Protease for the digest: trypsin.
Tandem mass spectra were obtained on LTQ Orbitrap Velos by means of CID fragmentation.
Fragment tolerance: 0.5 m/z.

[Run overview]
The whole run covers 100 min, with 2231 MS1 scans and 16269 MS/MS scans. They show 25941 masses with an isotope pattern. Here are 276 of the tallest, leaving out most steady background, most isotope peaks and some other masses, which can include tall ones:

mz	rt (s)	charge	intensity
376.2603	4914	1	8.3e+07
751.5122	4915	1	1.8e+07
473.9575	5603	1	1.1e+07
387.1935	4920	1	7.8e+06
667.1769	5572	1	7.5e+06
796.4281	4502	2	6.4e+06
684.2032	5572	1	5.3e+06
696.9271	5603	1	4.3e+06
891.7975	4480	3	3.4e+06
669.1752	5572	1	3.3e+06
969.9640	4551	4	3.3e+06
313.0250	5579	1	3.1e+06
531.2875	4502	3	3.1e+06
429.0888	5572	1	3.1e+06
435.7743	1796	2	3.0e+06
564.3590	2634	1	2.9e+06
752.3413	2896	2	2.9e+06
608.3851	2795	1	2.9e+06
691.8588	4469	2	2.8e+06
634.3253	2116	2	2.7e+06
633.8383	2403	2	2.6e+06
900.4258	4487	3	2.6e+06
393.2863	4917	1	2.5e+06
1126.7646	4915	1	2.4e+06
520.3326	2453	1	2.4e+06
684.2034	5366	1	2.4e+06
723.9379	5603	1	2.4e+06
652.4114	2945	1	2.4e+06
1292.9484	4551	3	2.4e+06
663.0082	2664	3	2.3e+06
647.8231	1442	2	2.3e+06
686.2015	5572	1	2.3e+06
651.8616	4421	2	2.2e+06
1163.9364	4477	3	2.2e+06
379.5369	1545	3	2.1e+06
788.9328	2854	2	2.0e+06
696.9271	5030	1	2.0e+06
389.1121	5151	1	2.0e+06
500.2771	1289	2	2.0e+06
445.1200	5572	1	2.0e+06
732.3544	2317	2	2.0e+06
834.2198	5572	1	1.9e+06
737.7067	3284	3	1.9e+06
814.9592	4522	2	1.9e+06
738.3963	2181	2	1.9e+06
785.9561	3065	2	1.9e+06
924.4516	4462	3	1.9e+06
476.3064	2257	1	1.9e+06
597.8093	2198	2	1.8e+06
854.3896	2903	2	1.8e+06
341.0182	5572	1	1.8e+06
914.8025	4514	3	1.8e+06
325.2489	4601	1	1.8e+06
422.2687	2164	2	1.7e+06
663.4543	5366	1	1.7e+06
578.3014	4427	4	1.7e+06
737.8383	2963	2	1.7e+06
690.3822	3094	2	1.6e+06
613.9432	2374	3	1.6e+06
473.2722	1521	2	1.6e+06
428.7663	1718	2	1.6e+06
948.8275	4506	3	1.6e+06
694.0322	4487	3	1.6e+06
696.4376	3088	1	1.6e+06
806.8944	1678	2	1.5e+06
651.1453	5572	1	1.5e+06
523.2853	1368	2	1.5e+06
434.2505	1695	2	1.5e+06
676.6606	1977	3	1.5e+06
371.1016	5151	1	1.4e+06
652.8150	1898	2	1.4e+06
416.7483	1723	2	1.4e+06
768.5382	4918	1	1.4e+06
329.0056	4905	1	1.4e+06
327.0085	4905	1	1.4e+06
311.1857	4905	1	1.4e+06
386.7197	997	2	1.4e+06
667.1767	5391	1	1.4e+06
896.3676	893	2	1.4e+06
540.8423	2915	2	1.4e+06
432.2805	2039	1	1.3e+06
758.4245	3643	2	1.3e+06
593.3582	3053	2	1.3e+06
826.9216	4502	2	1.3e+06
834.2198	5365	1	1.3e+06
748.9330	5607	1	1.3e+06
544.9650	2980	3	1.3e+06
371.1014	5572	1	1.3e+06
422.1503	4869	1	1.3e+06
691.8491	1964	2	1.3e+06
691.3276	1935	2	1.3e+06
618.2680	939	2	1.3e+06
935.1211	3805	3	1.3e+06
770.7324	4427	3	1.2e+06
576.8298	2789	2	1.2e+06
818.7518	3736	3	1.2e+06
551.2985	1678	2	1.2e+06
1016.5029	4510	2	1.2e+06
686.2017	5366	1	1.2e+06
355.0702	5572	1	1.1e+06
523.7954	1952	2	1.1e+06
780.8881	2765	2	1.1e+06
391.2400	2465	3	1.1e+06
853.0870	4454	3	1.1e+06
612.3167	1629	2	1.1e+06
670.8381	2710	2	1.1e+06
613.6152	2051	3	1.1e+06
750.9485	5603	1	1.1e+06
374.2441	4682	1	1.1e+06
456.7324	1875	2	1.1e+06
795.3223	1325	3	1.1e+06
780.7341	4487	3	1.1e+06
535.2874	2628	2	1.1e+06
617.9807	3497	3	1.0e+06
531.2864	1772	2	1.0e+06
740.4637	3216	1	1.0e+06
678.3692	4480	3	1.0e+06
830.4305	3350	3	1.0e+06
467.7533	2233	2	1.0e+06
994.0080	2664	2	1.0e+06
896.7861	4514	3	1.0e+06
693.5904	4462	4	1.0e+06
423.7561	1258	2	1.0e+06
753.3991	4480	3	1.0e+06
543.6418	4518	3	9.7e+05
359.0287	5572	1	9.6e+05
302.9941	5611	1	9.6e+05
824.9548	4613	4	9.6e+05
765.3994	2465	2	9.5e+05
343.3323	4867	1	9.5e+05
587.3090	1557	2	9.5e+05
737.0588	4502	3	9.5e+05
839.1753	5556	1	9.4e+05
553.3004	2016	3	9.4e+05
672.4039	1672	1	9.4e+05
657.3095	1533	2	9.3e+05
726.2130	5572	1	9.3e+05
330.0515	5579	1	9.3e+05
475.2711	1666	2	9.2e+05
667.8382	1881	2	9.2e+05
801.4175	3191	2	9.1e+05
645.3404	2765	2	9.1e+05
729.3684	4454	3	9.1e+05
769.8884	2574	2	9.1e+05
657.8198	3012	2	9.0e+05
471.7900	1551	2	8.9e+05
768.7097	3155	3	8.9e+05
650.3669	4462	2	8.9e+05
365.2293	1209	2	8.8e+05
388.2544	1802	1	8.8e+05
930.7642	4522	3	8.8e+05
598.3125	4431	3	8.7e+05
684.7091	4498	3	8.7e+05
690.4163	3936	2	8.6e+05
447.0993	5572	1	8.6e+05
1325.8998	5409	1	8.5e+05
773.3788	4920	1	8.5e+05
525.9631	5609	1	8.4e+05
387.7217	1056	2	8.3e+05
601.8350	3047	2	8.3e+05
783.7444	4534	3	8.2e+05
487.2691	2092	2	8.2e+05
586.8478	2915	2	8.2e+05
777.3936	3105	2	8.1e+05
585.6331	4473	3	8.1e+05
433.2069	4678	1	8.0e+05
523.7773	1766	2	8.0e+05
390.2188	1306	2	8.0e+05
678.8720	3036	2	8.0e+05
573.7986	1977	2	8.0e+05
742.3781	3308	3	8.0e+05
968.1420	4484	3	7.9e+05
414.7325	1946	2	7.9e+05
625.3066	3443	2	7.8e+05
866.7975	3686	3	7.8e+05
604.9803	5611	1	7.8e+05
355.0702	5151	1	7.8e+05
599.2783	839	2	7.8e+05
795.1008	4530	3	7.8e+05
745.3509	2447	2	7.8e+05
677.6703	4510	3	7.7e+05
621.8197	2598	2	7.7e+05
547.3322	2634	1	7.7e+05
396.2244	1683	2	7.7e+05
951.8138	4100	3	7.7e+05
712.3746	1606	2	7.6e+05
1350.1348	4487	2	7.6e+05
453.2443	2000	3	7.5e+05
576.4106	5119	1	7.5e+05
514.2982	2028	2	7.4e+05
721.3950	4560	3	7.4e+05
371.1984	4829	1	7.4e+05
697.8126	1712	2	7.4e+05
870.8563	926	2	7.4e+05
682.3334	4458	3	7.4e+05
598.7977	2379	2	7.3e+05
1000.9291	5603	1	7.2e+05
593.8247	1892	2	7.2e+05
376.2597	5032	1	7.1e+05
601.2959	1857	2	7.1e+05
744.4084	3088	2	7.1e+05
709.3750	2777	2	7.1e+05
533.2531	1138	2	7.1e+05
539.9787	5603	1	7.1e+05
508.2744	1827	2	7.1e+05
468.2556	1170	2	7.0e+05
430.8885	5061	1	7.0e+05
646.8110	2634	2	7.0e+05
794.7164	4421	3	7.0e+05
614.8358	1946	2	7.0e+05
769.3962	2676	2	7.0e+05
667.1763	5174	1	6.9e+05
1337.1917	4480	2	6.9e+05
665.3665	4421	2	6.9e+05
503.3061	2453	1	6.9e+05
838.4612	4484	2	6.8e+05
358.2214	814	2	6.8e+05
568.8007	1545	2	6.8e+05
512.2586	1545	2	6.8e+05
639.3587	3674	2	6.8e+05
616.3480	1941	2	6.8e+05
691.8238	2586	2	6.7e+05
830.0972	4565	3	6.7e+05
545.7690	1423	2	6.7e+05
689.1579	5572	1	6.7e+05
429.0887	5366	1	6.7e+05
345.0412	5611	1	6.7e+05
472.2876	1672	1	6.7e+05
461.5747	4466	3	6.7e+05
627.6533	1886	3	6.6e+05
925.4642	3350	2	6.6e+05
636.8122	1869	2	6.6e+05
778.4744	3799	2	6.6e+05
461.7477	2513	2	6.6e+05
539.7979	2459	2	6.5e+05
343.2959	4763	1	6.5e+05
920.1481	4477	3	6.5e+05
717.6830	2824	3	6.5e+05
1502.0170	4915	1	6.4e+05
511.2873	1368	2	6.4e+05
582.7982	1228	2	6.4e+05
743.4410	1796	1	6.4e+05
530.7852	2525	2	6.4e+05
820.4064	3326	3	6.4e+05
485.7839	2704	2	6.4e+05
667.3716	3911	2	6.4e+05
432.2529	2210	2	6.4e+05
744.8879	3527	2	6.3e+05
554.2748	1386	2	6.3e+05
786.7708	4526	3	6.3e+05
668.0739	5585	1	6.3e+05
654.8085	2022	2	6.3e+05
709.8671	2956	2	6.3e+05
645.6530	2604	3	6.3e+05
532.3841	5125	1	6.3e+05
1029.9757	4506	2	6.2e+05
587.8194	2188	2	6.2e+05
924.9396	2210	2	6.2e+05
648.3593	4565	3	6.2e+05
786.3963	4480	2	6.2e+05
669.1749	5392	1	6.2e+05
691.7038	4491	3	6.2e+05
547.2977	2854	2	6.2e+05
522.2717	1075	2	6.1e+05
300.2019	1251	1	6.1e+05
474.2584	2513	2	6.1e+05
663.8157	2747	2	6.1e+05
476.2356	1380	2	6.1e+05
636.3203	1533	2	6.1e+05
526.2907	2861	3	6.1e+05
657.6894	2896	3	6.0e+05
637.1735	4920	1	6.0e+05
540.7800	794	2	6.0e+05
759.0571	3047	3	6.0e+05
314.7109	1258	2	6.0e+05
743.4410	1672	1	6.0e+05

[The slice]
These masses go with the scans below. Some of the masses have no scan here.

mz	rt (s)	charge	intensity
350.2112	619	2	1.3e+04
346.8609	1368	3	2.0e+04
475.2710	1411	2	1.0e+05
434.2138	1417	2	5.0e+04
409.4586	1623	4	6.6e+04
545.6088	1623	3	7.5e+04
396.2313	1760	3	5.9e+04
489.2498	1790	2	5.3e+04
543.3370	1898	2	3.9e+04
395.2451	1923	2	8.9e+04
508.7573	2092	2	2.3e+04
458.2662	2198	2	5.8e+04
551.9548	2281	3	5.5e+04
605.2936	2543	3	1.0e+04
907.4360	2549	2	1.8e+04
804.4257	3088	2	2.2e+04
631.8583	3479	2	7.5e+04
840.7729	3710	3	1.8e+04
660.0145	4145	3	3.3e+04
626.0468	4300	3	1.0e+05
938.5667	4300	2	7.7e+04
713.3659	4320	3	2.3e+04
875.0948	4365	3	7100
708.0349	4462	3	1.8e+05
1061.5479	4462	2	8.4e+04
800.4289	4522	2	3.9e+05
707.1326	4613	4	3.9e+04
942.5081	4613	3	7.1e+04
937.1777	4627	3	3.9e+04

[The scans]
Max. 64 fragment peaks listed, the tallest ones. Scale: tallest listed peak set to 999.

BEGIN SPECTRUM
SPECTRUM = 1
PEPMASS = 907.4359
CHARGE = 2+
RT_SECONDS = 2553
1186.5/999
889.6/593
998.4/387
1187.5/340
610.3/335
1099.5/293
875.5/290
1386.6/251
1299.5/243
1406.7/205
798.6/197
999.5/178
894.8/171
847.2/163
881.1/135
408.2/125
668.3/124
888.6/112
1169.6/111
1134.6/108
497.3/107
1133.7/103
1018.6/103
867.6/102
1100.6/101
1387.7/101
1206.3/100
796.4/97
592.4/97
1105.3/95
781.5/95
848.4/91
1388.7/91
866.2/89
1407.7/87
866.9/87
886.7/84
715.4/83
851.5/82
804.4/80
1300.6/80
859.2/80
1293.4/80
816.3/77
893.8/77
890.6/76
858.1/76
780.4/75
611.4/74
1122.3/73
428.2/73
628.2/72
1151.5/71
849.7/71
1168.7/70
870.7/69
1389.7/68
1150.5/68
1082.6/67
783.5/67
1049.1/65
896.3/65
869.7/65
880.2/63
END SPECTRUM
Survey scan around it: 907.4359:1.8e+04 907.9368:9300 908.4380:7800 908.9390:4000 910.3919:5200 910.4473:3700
Matched peaks: y3 at 408.2, b4 at 428.2, b5-H2O at 497.3, b6-H2O at 610.3, b6 at 628.2, y5 at 668.3, b7 at 715.4, y6 at 796.4, b8 at 816.3, y8 at 998.4, y8 M+1 at 999.5, b10 at 1018.6, y9 at 1099.5, y9 M+1 at 1100.6, y10 at 1186.5, y10 M+1 at 1187.5, y11 at 1299.5, y11 M+1 at 1300.6, y12 at 1386.6, y12 M+1 at 1387.7, b13 at 1406.7, b13 M+1 at 1407.7
First choice: SLNLSISTSDQM(ox)IM(ox)NK - confident

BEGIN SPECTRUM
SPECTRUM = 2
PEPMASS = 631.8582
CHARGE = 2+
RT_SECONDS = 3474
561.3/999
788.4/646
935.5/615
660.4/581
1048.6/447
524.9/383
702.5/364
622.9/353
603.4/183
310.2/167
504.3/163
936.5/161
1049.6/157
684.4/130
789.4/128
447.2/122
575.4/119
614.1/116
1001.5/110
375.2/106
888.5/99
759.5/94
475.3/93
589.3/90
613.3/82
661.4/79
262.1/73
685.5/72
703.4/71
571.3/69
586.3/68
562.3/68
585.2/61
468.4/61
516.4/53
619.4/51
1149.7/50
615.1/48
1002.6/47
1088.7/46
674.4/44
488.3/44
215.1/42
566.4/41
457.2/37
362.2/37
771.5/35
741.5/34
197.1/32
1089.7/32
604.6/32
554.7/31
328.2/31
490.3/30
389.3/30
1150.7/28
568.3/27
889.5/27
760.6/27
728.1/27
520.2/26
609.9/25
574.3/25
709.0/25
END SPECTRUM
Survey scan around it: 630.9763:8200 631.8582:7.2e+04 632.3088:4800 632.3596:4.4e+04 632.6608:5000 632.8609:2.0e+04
Matched peaks: b2-H2O at 197.1, b2 at 215.1, y2 at 262.1, b3-H2O at 310.2, b3 at 328.2, y3 at 375.2, a4 at 447.2, b4-H2O at 457.2, y8 2+ at 468.4, b4 at 475.3, y4 at 504.3, y9 2+ at 524.9, y5 at 561.3, y5 M+1 at 562.3, y10 2+ or a5 at 575.4, b5-NH3 at 586.3, b5 at 603.4, prec-H2O 2+ at 622.9, y6 at 660.4, y6 M+1 at 661.4, a6 at 674.4, b6-H2O at 684.4, b6 at 702.5, b6 M+1 at 703.4, b7-H2O at 741.5, b7 at 759.5, b7 M+1 at 760.6, y7-NH3 at 771.5, y7 at 788.4, y7 M+1 at 789.4, b8 at 888.5, b8 M+1 at 889.5, y8 at 935.5, y8 M+1 at 936.5, b9 at 1001.5, b9 M+1 at 1002.6, y9 at 1048.6, y9 M+1 at 1049.6, b10 at 1088.7, b10 M+1 at 1089.7, y10 at 1149.7, y10 M+1 at 1150.7
First choice: ITLFQVGEISR - confident

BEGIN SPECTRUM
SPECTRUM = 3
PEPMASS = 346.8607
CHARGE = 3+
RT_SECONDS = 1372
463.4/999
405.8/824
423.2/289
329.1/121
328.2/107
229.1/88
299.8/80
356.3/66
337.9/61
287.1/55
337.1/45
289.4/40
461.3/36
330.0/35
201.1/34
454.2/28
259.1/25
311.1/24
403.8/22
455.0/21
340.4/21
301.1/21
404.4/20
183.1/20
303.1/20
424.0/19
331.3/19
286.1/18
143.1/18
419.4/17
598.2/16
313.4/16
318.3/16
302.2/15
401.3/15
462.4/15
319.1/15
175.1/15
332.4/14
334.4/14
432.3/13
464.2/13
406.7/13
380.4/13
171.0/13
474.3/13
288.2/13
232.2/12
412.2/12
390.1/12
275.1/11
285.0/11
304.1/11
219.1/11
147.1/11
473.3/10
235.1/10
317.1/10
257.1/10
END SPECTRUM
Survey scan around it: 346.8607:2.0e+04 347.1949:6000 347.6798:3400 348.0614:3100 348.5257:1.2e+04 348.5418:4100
Matched peaks: a2 at 201.1, b2 at 229.1, y5 2+ at 299.8, b3 at 328.2, y6 2+ at 356.3, y7 2+ at 405.8, b4-H2O at 423.2, b4-H2O M+1 at 424.0, y4 at 461.3, y4 M+1 at 462.4, y8 2+ at 463.4
First choice: IDVIHANTR - fairly confident

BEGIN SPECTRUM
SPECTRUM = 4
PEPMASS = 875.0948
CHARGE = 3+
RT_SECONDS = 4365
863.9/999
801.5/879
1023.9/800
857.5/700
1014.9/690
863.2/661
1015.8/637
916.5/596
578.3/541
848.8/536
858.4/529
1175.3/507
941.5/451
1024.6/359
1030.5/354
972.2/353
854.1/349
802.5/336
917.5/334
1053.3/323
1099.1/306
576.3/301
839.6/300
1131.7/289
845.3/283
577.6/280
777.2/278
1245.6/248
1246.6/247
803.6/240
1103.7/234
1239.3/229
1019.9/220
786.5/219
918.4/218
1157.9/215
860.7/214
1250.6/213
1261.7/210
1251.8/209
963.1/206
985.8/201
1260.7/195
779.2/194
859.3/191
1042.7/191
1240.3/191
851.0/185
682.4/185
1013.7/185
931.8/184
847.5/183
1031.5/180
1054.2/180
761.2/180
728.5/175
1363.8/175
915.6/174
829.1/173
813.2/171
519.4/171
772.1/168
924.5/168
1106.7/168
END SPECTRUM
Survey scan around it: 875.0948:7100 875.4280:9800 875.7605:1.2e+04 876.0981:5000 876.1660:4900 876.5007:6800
Matched peaks: y5 at 519.4, y6 at 576.3, b5 at 578.3, b12 2+ at 682.4, y14 2+ at 761.2, y8 at 801.5, y8 M+1 at 802.5, y16 2+ at 854.1, y9 at 916.5, y19 2+ at 1023.9, b18 2+ at 1024.6, y10 at 1030.5, y10 M+1 at 1031.5, b19 2+ at 1053.3, b10 at 1103.7, y11 at 1131.7, b21 2+ at 1175.3, b23 2+ at 1239.3, b11 at 1250.6, y12 at 1260.7, b12 at 1363.8
First choice: STEM(ox)IPIESVFIETNDPQGPFGAK - confident

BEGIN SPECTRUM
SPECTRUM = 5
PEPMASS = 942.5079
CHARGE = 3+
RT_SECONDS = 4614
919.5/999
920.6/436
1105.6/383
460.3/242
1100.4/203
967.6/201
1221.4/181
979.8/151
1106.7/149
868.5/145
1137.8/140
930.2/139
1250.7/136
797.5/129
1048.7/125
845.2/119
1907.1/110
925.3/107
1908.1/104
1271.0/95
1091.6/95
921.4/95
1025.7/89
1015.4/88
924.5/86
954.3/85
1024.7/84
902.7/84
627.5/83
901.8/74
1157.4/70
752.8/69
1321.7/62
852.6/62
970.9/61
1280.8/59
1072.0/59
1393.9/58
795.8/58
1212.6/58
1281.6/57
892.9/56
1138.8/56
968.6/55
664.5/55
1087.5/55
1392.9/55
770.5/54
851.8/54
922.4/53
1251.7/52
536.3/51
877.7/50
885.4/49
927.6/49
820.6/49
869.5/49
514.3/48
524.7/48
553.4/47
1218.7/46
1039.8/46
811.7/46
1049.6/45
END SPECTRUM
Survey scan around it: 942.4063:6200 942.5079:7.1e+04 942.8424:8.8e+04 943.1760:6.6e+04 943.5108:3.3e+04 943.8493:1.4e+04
Matched peaks: y8 2+ at 460.3, b5 at 514.3, y9 2+ at 524.7, y4 at 536.3, y10 2+ at 553.4, b6 at 627.5, y5 at 664.5, b8 at 797.5, y16 2+ at 845.2, b9 at 868.5, b9 M+1 at 869.5, y17 2+ at 901.8, y8 at 919.5, y8 M+1 at 920.6, y18 2+ at 930.2, b20 2+ at 954.3, b10 at 967.6, b10 M+1 at 968.6, y19 2+ at 979.8, y20 2+ at 1015.4, b11 at 1024.7, y9 at 1048.7, y9 M+1 at 1049.6, y22 2+ at 1100.4, y10 at 1105.6, y10 M+1 at 1106.7, b12 at 1137.8, b12 M+1 at 1138.8, y11 at 1218.7, y24 2+ at 1221.4, b13 at 1250.7, b13 M+1 at 1251.7, y25 2+ at 1271.0, b14 at 1321.7, b15 at 1392.9, b15 M+1 at 1393.9, b20 at 1907.1, b20 M+1 at 1908.1
First choice: DGLVEIGLAVGIIAAQSIGEPGTQLTM(ox)R - confident

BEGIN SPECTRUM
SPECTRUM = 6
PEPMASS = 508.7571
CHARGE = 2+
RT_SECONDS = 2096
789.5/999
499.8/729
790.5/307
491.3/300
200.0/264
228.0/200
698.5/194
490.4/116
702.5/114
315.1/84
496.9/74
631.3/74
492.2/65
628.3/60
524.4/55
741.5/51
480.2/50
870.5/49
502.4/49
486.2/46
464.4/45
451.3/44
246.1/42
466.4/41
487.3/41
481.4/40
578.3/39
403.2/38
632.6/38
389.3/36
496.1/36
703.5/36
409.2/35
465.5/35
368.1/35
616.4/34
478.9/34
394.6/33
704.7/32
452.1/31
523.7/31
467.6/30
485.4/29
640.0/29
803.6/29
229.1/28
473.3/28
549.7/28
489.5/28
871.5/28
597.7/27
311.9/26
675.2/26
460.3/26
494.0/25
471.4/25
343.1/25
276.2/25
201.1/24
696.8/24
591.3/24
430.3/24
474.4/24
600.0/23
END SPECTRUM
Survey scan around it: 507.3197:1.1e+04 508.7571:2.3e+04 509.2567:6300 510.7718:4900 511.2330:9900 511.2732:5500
Matched peaks: nothing assigned
First choice: unknown

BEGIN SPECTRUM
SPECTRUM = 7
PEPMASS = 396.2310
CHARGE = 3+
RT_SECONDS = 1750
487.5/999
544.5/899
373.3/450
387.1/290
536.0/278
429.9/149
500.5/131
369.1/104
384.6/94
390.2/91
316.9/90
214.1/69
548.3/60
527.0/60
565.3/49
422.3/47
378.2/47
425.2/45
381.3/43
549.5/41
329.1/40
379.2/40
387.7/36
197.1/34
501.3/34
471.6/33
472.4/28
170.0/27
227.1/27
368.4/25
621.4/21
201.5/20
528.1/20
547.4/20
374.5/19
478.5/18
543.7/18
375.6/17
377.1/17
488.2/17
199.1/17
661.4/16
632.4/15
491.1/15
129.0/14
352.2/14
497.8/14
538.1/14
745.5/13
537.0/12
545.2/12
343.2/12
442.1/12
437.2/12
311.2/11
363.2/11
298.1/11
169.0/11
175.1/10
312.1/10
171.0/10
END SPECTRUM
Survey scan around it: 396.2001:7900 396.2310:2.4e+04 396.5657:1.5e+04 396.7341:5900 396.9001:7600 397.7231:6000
Matched peaks: b2-NH3 at 197.1, b2 at 214.1, y5 2+ at 316.9, b3 at 329.1, y6 2+ at 373.3, prec-H2O 3+ at 390.2, b4-NH3 at 425.2, y7 2+ at 429.9, y8 2+ at 487.5, y9 2+ at 544.5
First choice: VNDIITEVKR - confident

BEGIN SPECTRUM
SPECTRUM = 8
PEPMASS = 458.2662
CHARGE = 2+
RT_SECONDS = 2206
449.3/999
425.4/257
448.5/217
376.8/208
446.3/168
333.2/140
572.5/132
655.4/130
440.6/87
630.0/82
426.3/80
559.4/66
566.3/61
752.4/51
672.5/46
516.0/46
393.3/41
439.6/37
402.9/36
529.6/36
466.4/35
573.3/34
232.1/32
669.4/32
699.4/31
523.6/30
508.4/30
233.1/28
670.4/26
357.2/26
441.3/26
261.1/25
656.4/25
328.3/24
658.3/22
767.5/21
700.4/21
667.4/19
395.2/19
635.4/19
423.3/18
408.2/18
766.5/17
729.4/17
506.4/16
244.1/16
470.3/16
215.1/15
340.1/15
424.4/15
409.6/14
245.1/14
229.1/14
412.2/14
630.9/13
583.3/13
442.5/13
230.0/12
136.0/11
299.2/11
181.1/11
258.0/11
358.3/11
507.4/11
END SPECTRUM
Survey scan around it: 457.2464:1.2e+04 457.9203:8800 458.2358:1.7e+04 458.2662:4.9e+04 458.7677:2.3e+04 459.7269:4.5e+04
Matched peaks: y2 at 232.1, y3 at 333.2, b3 at 357.2, y4 at 446.3, prec-H2O 2+ at 449.3, y5 at 559.4, b5-NH3 at 566.3, y6-NH3 at 655.4, y6-NH3 M+1 at 656.4, y6 at 672.5
First choice: QDLLLTGR - confident

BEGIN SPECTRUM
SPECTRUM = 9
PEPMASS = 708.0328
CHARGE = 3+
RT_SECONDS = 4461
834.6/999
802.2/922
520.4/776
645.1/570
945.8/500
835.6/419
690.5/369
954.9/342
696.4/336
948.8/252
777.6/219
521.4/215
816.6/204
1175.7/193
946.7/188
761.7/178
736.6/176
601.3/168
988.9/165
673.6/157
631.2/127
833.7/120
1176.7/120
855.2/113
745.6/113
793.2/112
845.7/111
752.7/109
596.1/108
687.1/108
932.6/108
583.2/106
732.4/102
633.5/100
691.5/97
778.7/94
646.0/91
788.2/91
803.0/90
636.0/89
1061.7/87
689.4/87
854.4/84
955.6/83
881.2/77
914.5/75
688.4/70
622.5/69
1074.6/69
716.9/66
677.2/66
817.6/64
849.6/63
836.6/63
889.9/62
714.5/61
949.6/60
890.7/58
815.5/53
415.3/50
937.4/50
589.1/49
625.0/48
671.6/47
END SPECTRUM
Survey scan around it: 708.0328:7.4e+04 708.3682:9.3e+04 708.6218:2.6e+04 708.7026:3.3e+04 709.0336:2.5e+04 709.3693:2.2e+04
Matched peaks: b4 at 415.3, y4 at 520.4, y4 M+1 at 521.4, y11 2+ at 596.1, b5 at 601.3, y5 at 633.5, b11-H2O 2+ at 636.0, b11 2+ at 645.1, b12 2+ at 673.6, y13-H2O 2+ at 687.1, y6 at 690.5, y6 M+1 at 691.5, y13 2+ at 696.4, b6-H2O at 714.5, b13 2+ at 716.9, b6 at 732.4, b14-H2O 2+ at 736.6, b14 2+ at 745.6, y14 2+ at 761.7, y7 at 777.6, y7 M+1 at 778.7, b15-H2O 2+ at 793.2, b15 2+ at 802.2, b7-H2O at 815.5, y8-H2O at 816.6, y8 at 834.6, y8 M+1 at 835.6, y15 2+ at 854.4, y16-H2O 2+ at 881.2, b8-H2O at 914.5, b8 at 932.6, y17 2+ at 954.9, b18 2+ at 988.9, y10 or b9 at 1061.7, b10 at 1175.7, b10 M+1 at 1176.7
First choice: TIEAWMTVENIGSGIPLYK - confident

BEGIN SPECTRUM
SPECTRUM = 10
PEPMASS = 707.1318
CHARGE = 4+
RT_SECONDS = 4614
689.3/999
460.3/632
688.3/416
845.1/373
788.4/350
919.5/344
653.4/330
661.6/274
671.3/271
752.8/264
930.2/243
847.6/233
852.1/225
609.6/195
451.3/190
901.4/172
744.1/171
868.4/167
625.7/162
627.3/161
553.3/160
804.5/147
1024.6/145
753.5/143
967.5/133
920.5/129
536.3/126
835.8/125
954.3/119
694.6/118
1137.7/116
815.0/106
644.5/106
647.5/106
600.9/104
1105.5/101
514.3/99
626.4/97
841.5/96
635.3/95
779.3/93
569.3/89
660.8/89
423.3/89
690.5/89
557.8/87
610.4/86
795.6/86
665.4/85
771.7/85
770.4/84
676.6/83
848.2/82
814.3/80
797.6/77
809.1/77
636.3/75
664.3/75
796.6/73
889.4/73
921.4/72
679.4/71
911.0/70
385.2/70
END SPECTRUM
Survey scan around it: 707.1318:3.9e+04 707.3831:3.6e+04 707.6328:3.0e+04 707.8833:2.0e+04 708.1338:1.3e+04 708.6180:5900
The same neutral mass as scan 5, at another charge and at about the same time. The peaks in common include scan 5's y4, y5, y8, y8 2+, y10, y10 2+, y16 2+ and y18 2+.
Matched peaks: b4 at 385.2, y3 at 423.3, y8 2+ at 460.3, b5 at 514.3, y4 at 536.3, y10 2+ at 553.3, b6 at 627.3, y12 2+ at 653.4, b14 2+ at 661.6, y5 at 664.3, y14 2+ at 752.8, y15 2+ at 788.4, b17-H2O 2+ at 795.6, b8 at 797.6, b17 2+ at 804.5, y16 2+ at 845.1, b18-H2O 2+ at 852.1, b9 at 868.4, b19 2+ at 889.4, y17 2+ or y8-H2O at 901.4, y8 at 919.5, y8 M+1 at 920.5, y18 2+ at 930.2, b20 2+ at 954.3, b10 at 967.5, b11 at 1024.6, y10 at 1105.5, b12 at 1137.7
First choice: DGLVEIGLAVGIIAAQSIGEPGTQLTM(ox)R - confident

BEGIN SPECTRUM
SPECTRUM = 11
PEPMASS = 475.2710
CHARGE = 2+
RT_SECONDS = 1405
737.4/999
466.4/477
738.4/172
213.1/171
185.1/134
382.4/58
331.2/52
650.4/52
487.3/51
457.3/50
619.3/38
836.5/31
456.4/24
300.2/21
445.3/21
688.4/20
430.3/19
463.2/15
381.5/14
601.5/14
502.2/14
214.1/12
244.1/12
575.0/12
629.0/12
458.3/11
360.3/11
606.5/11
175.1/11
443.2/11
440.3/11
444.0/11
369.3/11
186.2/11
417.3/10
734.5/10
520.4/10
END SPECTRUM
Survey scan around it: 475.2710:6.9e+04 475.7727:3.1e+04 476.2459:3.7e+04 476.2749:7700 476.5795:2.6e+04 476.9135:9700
Matched peaks: a2 at 185.1, b2 at 213.1, b3 at 300.2, y3 at 331.2, b4-H2O at 445.3, prec-H2O 2+ at 466.4, y5 at 487.3, b6 at 619.3, y6 at 650.4, y7 at 737.4, y7 M+1 at 738.4, y8 at 836.5
First choice: IVSYGVSPK - confident

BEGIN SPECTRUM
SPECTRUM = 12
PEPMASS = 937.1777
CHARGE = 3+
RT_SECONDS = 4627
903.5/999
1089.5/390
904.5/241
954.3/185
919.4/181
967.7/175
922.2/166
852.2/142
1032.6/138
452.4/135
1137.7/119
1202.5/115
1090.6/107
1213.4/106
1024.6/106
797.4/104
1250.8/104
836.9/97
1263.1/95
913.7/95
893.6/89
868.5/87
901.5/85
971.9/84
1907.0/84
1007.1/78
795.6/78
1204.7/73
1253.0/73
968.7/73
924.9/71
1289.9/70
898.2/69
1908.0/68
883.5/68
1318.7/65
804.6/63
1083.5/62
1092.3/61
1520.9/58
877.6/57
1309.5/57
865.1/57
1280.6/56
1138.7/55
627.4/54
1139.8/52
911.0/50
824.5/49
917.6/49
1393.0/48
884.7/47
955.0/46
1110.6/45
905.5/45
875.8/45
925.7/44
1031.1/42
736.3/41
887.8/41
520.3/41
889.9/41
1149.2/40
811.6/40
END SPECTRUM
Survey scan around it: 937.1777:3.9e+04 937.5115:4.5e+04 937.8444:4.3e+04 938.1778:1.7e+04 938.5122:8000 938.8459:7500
Against scan 10, the neutral mass is about 15.99 Da lighter. Recurring here: scan 10's b6, b8, b9, b10, b11, b12, b17 2+ and b20 2+. Shifted by that mass, divided by the ion's charge: that scan's y4 to 520.3, y8 to 903.5, y8 2+ to 452.4, y10 to 1089.5, y16 2+ to 836.9.
Matched peaks: y8 2+ at 452.4, y4 at 520.3, b6 at 627.4, b17-H2O 2+ at 795.6, b8 at 797.4, b17 2+ at 804.6, y16 2+ at 836.9, b18-H2O 2+ at 852.2, b9 at 868.5, y17 2+ at 893.6, y8 at 903.5, y8 M+1 at 904.5, y18 2+ at 922.2, b20 2+ at 954.3, b10 at 967.7, b10 M+1 at 968.7, y19 2+ at 971.9, y20 2+ at 1007.1, b11 at 1024.6, b22 2+ at 1031.1, y9 at 1032.6, y10 at 1089.5, y10 M+1 at 1090.6, y22 2+ at 1092.3, b12 at 1137.7, b12 M+1 at 1138.7, b25 2+ or y11 at 1202.5, y24 2+ at 1213.4, b13 at 1250.8, y25 2+ at 1263.1, b16 at 1520.9, b20 at 1907.0, b20 M+1 at 1908.0
First choice: DGLVEIGLAVGIIAAQSIGEPGTQLTMR - confident

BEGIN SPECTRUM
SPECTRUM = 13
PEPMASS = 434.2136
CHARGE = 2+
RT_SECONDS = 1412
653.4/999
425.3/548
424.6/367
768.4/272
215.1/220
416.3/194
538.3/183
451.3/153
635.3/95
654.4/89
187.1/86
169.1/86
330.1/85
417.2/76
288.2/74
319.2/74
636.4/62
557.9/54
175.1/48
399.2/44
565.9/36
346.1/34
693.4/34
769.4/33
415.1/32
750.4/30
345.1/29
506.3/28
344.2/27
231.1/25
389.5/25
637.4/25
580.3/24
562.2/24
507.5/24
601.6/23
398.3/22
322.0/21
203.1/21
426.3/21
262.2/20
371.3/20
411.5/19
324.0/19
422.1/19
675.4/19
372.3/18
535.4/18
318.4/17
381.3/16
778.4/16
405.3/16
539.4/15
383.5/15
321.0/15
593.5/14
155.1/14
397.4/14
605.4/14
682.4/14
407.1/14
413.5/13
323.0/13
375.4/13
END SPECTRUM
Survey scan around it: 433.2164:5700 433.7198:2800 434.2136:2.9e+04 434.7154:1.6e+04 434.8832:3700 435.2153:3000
Matched peaks: y1 at 175.1, a2 at 187.1, b2 at 215.1, y2 at 288.2, b3 at 330.1, b4-H2O at 399.2, b4 at 417.2, prec-H2O 2+ at 425.3, y3 at 451.3, y4 at 538.3, y4 M+1 at 539.4, b5-H2O at 562.2, b5 at 580.3, y5-H2O at 635.3, y5 at 653.4, y5 M+1 at 654.4, b6 at 693.4, y6-H2O at 750.4, y6 at 768.4, y6 M+1 at 769.4
First choice: VDDSYIR - confident

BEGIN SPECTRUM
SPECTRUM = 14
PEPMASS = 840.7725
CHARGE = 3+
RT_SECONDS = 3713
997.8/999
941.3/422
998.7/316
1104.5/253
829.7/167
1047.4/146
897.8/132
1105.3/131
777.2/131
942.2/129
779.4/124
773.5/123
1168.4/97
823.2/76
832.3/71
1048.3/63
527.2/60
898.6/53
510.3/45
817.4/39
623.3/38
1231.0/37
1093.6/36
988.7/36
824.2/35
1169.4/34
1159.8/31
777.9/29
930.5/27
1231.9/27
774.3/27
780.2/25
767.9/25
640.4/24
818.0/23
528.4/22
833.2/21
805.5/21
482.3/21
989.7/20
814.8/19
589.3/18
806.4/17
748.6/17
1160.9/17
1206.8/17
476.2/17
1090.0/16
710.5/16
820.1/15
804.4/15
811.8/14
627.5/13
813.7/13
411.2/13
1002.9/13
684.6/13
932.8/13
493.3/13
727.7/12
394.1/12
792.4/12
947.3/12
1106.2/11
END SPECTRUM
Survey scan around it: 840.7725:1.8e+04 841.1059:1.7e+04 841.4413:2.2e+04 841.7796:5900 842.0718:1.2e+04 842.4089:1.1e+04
Matched peaks: b5-NH3 at 510.3, b5 at 527.2, b5 M+1 at 528.4, b6-NH3 at 623.3, b6 at 640.4, y14-H2O 2+ at 767.9, y21-H2O 3+ or y21-NH3 3+ at 773.5, y14 2+ at 777.2, y16 2+ at 897.8, y17 2+ at 941.3, y18 2+ at 997.8, y19 2+ at 1047.4, y20 2+ at 1104.5, y21 2+ at 1168.4
First choice: ANQNVLSLQGELTSTENKISFAR - fairly confident

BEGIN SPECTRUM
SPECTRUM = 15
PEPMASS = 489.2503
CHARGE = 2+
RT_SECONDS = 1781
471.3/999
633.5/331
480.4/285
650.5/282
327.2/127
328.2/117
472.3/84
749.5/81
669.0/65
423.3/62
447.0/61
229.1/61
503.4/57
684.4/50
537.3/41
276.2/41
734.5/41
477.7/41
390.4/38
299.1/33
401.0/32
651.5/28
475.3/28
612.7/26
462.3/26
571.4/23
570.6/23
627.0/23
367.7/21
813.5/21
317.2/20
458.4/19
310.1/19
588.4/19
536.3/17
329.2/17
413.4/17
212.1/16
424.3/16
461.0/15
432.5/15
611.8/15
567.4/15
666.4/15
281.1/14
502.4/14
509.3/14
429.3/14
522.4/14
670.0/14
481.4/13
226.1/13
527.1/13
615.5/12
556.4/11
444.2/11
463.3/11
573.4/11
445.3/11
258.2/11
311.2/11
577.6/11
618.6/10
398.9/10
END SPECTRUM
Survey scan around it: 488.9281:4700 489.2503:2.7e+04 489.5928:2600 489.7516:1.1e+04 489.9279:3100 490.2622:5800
Matched peaks: y2 at 276.2, b3-H2O at 327.2, y6 2+ at 367.7, y3 at 423.3, prec-H2O 2+ at 480.4, b5-H2O at 537.3, y5 at 633.5, b6-H2O at 684.4, y6 at 734.5, b7-H2O at 813.5
First choice: ENTPLFEK - confident

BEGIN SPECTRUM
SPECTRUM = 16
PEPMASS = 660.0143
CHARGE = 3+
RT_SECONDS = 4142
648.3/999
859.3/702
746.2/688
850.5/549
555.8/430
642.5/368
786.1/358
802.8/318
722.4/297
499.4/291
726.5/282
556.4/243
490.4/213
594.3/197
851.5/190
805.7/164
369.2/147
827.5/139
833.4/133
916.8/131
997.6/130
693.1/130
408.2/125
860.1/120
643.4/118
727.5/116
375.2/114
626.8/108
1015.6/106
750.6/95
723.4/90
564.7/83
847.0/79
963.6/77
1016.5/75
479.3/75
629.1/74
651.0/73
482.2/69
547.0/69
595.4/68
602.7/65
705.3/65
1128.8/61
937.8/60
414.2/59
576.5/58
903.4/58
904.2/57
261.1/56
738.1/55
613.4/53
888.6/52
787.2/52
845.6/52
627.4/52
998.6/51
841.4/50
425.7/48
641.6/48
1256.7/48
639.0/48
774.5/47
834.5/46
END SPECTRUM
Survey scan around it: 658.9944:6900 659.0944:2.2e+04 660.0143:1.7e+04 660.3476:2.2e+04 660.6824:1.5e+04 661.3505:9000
Matched peaks: y2 at 261.1, b4 at 369.2, y3 at 408.2, y4 at 479.3, b10-H2O 2+ at 499.4, b11-H2O 2+ at 555.8, b11 2+ at 564.7, y10 2+ at 576.5, y5 at 594.3, b6 at 613.4, y11 2+ at 626.8, b12 2+ at 629.1, b13 2+ at 693.1, y6-NH3 at 705.3, y6 at 722.4, y6 M+1 at 723.4, b7 at 726.5, b7 M+1 at 727.5, b14 2+ at 750.6, b15 2+ at 786.1, y14 2+ at 805.7, b8 at 827.5, y7-NH3 at 833.4, y7-NH3 M+1 at 834.5, y7 at 850.5, y7 M+1 at 851.5, b16 2+ at 859.3, y16-H2O 2+ at 888.6, b17 2+ at 916.8, y8 at 963.6, b10-H2O at 997.6, b10-H2O M+1 at 998.6, b10 at 1015.6, b10 M+1 at 1016.5, b11 at 1128.8, b12 at 1256.7
First choice: SPLAPFITSTLQQDAFNK - confident

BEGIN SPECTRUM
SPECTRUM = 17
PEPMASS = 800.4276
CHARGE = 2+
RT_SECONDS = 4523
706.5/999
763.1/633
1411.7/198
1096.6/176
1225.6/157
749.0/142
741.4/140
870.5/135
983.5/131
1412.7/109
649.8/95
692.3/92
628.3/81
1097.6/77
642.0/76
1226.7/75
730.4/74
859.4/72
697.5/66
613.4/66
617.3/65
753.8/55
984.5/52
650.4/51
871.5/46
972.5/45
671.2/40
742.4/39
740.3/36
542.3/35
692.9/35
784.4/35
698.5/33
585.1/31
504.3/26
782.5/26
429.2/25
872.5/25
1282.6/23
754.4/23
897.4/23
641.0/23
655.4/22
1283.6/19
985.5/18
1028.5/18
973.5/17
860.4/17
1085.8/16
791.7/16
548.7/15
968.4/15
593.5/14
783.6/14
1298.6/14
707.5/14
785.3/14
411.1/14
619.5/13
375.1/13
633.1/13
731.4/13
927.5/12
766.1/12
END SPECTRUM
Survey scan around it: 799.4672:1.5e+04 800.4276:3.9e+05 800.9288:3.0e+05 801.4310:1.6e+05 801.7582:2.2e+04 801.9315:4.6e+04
Matched peaks: y5 at 504.3, y6 at 617.3, b6 at 628.3, b13 2+ at 706.5, y7 at 730.4, y7 M+1 at 731.4, b7 at 741.4, b7 M+1 at 742.4, b14 2+ at 763.1, y8 at 859.4, y8 M+1 at 860.4, b8 at 870.5, b8 M+1 at 871.5, y9 at 972.5, y9 M+1 at 973.5, b9 at 983.5, b9 M+1 at 984.5, b10 at 1096.6, b10 M+1 at 1097.6, b11 at 1225.6, b11 M+1 at 1226.7, b12 at 1282.6, b12 M+1 at 1283.6, b13 at 1411.7, b13 M+1 at 1412.7
First choice: KGEEALLELLEGEIG - confident

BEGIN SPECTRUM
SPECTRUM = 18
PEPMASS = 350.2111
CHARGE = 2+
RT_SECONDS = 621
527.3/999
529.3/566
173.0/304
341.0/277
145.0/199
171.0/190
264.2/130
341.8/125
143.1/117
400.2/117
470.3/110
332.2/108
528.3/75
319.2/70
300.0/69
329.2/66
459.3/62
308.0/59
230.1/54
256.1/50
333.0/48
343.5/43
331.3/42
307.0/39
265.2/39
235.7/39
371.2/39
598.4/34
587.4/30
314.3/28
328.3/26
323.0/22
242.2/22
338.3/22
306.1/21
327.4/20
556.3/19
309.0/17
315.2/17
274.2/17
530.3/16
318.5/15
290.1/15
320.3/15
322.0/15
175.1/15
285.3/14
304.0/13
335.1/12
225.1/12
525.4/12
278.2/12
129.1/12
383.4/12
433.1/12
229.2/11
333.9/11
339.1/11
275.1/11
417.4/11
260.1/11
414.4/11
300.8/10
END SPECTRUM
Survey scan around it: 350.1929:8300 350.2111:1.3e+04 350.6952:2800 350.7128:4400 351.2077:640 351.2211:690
Matched peaks: a2 at 145.0, b2 at 173.0, b3 at 230.1, y4 2+ at 235.7, y5 2+ at 264.2, prec-H2O 2+ at 341.0, y4 at 470.3, y5 at 527.3, y5 M+1 at 528.3, y6 at 598.4
First choice: TAGPVVR - leaning

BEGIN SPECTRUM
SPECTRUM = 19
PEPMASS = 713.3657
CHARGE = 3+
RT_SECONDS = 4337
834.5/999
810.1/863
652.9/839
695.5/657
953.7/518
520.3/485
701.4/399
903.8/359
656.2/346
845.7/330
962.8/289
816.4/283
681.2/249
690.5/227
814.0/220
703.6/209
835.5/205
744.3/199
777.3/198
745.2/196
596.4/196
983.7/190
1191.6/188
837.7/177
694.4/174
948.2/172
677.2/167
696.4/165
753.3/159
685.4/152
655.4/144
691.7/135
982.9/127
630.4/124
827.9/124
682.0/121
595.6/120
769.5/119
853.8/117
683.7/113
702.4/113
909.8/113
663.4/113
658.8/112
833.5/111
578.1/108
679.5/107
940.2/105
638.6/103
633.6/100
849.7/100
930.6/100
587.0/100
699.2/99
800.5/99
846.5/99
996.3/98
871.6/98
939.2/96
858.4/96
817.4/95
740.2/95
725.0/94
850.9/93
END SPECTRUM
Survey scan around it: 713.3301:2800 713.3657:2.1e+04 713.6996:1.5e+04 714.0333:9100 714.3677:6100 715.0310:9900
Relative to scan 9, this peptide measures about 16.00 Da heavier. Shared peaks include scan 9's y4, y5, y6 and y8. Shifted by that mass, divided by the ion's charge: that scan's b10 to 1191.6, b11 2+ to 652.9, b13 2+ to 725.0, b15 2+ to 810.1, y14 2+ to 769.5.
Matched peaks: y4 at 520.3, y5 at 633.6, b11 2+ at 652.9, y6 at 690.5, b13 2+ at 725.0, y14 2+ at 769.5, b15 2+ at 810.1, y8 at 834.5, y8 M+1 at 835.5, b16 2+ at 858.4, y9-NH3 or b8-H2O at 930.6, b10 at 1191.6
First choice: TIEAWM(ox)TVENIGSGIPLYK - confident

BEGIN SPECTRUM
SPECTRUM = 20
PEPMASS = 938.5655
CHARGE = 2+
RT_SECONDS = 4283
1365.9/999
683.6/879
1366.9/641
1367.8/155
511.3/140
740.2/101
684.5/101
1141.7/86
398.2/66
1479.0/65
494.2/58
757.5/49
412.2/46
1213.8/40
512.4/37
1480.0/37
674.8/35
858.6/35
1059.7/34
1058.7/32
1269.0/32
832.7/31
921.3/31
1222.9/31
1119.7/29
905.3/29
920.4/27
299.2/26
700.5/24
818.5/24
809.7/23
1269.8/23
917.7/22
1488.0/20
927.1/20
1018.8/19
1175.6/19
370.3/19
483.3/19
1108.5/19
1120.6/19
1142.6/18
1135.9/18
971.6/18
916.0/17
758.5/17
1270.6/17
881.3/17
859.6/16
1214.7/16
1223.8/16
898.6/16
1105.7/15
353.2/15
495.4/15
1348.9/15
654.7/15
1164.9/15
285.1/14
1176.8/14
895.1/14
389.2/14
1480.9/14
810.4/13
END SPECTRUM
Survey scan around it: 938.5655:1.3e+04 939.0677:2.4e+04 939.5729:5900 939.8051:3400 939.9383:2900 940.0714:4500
Matched peaks: b4 at 398.2, b5-NH3 at 494.2, b5-NH3 M+1 at 495.4, b5 at 511.3, b5 M+1 at 512.4, y13 2+ at 683.6, y6 at 700.5, y14 2+ at 740.2, y7 at 757.5, y7 M+1 at 758.5, b8 at 818.5, y8 at 858.6, y8 M+1 at 859.6, y10 at 1058.7, b11 at 1119.7, b11 M+1 at 1120.6, y12 at 1269.0, y12 M+1 at 1269.8, y13 at 1365.9, y13 M+1 at 1366.9, y14 at 1479.0, y14 M+1 at 1480.0, b15 at 1488.0
First choice: VNAIIPPLSLTGPTLTIR - confident

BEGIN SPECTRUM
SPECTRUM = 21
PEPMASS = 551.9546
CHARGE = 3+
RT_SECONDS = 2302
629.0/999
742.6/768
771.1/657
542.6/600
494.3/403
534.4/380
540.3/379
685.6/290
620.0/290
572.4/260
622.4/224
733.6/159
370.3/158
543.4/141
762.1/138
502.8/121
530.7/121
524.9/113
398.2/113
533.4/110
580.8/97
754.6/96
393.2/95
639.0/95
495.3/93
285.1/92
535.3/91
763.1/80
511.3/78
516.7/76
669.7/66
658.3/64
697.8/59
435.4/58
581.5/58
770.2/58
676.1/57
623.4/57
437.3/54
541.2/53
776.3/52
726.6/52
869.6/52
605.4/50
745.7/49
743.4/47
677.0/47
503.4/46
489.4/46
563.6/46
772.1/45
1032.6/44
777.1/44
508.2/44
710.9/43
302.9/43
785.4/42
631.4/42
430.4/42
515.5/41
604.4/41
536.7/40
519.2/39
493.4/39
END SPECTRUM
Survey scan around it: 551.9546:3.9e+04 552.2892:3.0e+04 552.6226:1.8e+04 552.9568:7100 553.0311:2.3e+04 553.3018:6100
Matched peaks: b3 at 285.1, a4 at 370.3, y3 at 393.2, b4 at 398.2, b8 2+ at 435.4, b5-H2O at 493.4, y4 at 494.3, y4 M+1 at 495.3, b5 at 511.3, b10 2+ at 580.8, y5-H2O at 604.4, y10-H2O 2+ at 620.0, y5 at 622.4, y5 M+1 at 623.4, y10 2+ at 629.0, b11 2+ at 631.4, y11 2+ at 685.6, y12-H2O 2+ at 733.6, y12 2+ at 742.6, b13 2+ at 754.6, y13-H2O 2+ at 762.1, y13 2+ at 771.1, y6 at 785.4, b8 at 869.6, b9 at 1032.6
First choice: LGNILKDDYQTVM(ox)K - confident

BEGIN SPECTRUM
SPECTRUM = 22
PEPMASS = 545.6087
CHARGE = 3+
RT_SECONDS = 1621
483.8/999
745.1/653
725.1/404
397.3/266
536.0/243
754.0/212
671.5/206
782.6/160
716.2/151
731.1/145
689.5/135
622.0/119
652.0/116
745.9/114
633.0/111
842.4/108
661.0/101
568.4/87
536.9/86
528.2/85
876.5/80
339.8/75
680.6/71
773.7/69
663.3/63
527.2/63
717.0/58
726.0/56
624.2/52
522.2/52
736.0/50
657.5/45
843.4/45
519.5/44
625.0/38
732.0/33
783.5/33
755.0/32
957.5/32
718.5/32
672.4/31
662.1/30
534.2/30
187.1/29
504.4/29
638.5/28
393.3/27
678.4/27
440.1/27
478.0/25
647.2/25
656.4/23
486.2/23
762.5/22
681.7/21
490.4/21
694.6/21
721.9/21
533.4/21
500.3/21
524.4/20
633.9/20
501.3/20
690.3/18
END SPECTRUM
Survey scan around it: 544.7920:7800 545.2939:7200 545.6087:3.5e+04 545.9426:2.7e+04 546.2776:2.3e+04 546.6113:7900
Matched peaks: b2 at 187.1, y3 at 393.3, y6 2+ at 397.3, y12 3+ at 483.8, y8 2+ at 490.4, b5 at 500.3, y9 2+ at 568.4, b11 2+ at 622.0, y10 2+ at 633.0, b6 at 656.4, b12 2+ at 671.5, y5 at 678.4, y11 2+ at 689.5, y12 2+ at 725.1, b13 2+ at 745.1, y13 2+ at 782.6, b8 at 842.4, b8 M+1 at 843.4, b9 at 957.5
First choice: ADAIERGEDREVFK - confident

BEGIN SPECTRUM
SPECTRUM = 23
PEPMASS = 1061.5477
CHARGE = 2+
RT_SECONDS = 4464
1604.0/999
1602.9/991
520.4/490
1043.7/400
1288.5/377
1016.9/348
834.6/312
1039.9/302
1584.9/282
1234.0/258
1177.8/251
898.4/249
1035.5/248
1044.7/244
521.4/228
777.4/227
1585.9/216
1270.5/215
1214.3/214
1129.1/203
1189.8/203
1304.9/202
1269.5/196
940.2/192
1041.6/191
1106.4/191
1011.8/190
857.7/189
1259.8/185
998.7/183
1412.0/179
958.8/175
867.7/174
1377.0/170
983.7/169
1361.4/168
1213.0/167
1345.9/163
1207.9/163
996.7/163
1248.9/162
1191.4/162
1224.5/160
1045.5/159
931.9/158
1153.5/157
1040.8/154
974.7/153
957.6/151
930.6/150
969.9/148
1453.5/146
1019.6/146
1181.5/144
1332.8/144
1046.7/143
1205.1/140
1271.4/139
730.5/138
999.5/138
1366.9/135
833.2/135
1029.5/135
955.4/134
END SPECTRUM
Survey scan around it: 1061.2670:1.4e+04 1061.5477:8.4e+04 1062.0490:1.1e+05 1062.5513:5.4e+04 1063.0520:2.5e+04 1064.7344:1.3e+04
Same neutral mass as scan 9, in a different charge state and at about the same time. The peaks in common include scan 9's y4, y7 and y8.
Matched peaks: y4 at 520.4, y4 M+1 at 521.4, y7 at 777.4, b7 at 833.2, y8 at 834.6, b11-H2O at 1270.5, b11-H2O M+1 at 1271.4, b11 at 1288.5, b12 at 1345.9, b15-H2O at 1584.9, b15-H2O M+1 at 1585.9, b15 at 1602.9, b15 M+1 at 1604.0
First choice: TIEAWMTVENIGSGIPLYK - tentative

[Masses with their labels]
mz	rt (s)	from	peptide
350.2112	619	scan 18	TAGPVVR (uncertain)
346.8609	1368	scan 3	IDVIHANTR
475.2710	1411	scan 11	IVSYGVSPK
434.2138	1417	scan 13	VDDSYIR
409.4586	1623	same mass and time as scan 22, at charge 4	ADAIERGEDREVFK
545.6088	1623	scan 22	ADAIERGEDREVFK
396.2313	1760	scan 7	VNDIITEVKR
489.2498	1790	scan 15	ENTPLFEK
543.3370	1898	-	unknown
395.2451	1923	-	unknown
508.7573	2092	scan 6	unknown
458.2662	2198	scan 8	QDLLLTGR
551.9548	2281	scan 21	LGNILKDDYQTVM(ox)K
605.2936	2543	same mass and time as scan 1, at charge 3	SLNLSISTSDQM(ox)IM(ox)NK
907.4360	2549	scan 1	SLNLSISTSDQM(ox)IM(ox)NK
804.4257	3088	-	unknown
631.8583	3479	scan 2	ITLFQVGEISR
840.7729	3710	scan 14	ANQNVLSLQGELTSTENKISFAR
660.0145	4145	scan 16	SPLAPFITSTLQQDAFNK
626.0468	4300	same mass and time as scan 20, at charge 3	VNAIIPPLSLTGPTLTIR
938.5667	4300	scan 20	VNAIIPPLSLTGPTLTIR
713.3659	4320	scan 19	TIEAWM(ox)TVENIGSGIPLYK
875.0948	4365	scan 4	STEM(ox)IPIESVFIETNDPQGPFGAK
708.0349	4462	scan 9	TIEAWMTVENIGSGIPLYK
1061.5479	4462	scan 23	TIEAWMTVENIGSGIPLYK (uncertain)
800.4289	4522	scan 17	KGEEALLELLEGEIG
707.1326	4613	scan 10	DGLVEIGLAVGIIAAQSIGEPGTQLTM(ox)R
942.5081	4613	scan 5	DGLVEIGLAVGIIAAQSIGEPGTQLTM(ox)R
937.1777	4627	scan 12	DGLVEIGLAVGIIAAQSIGEPGTQLTMR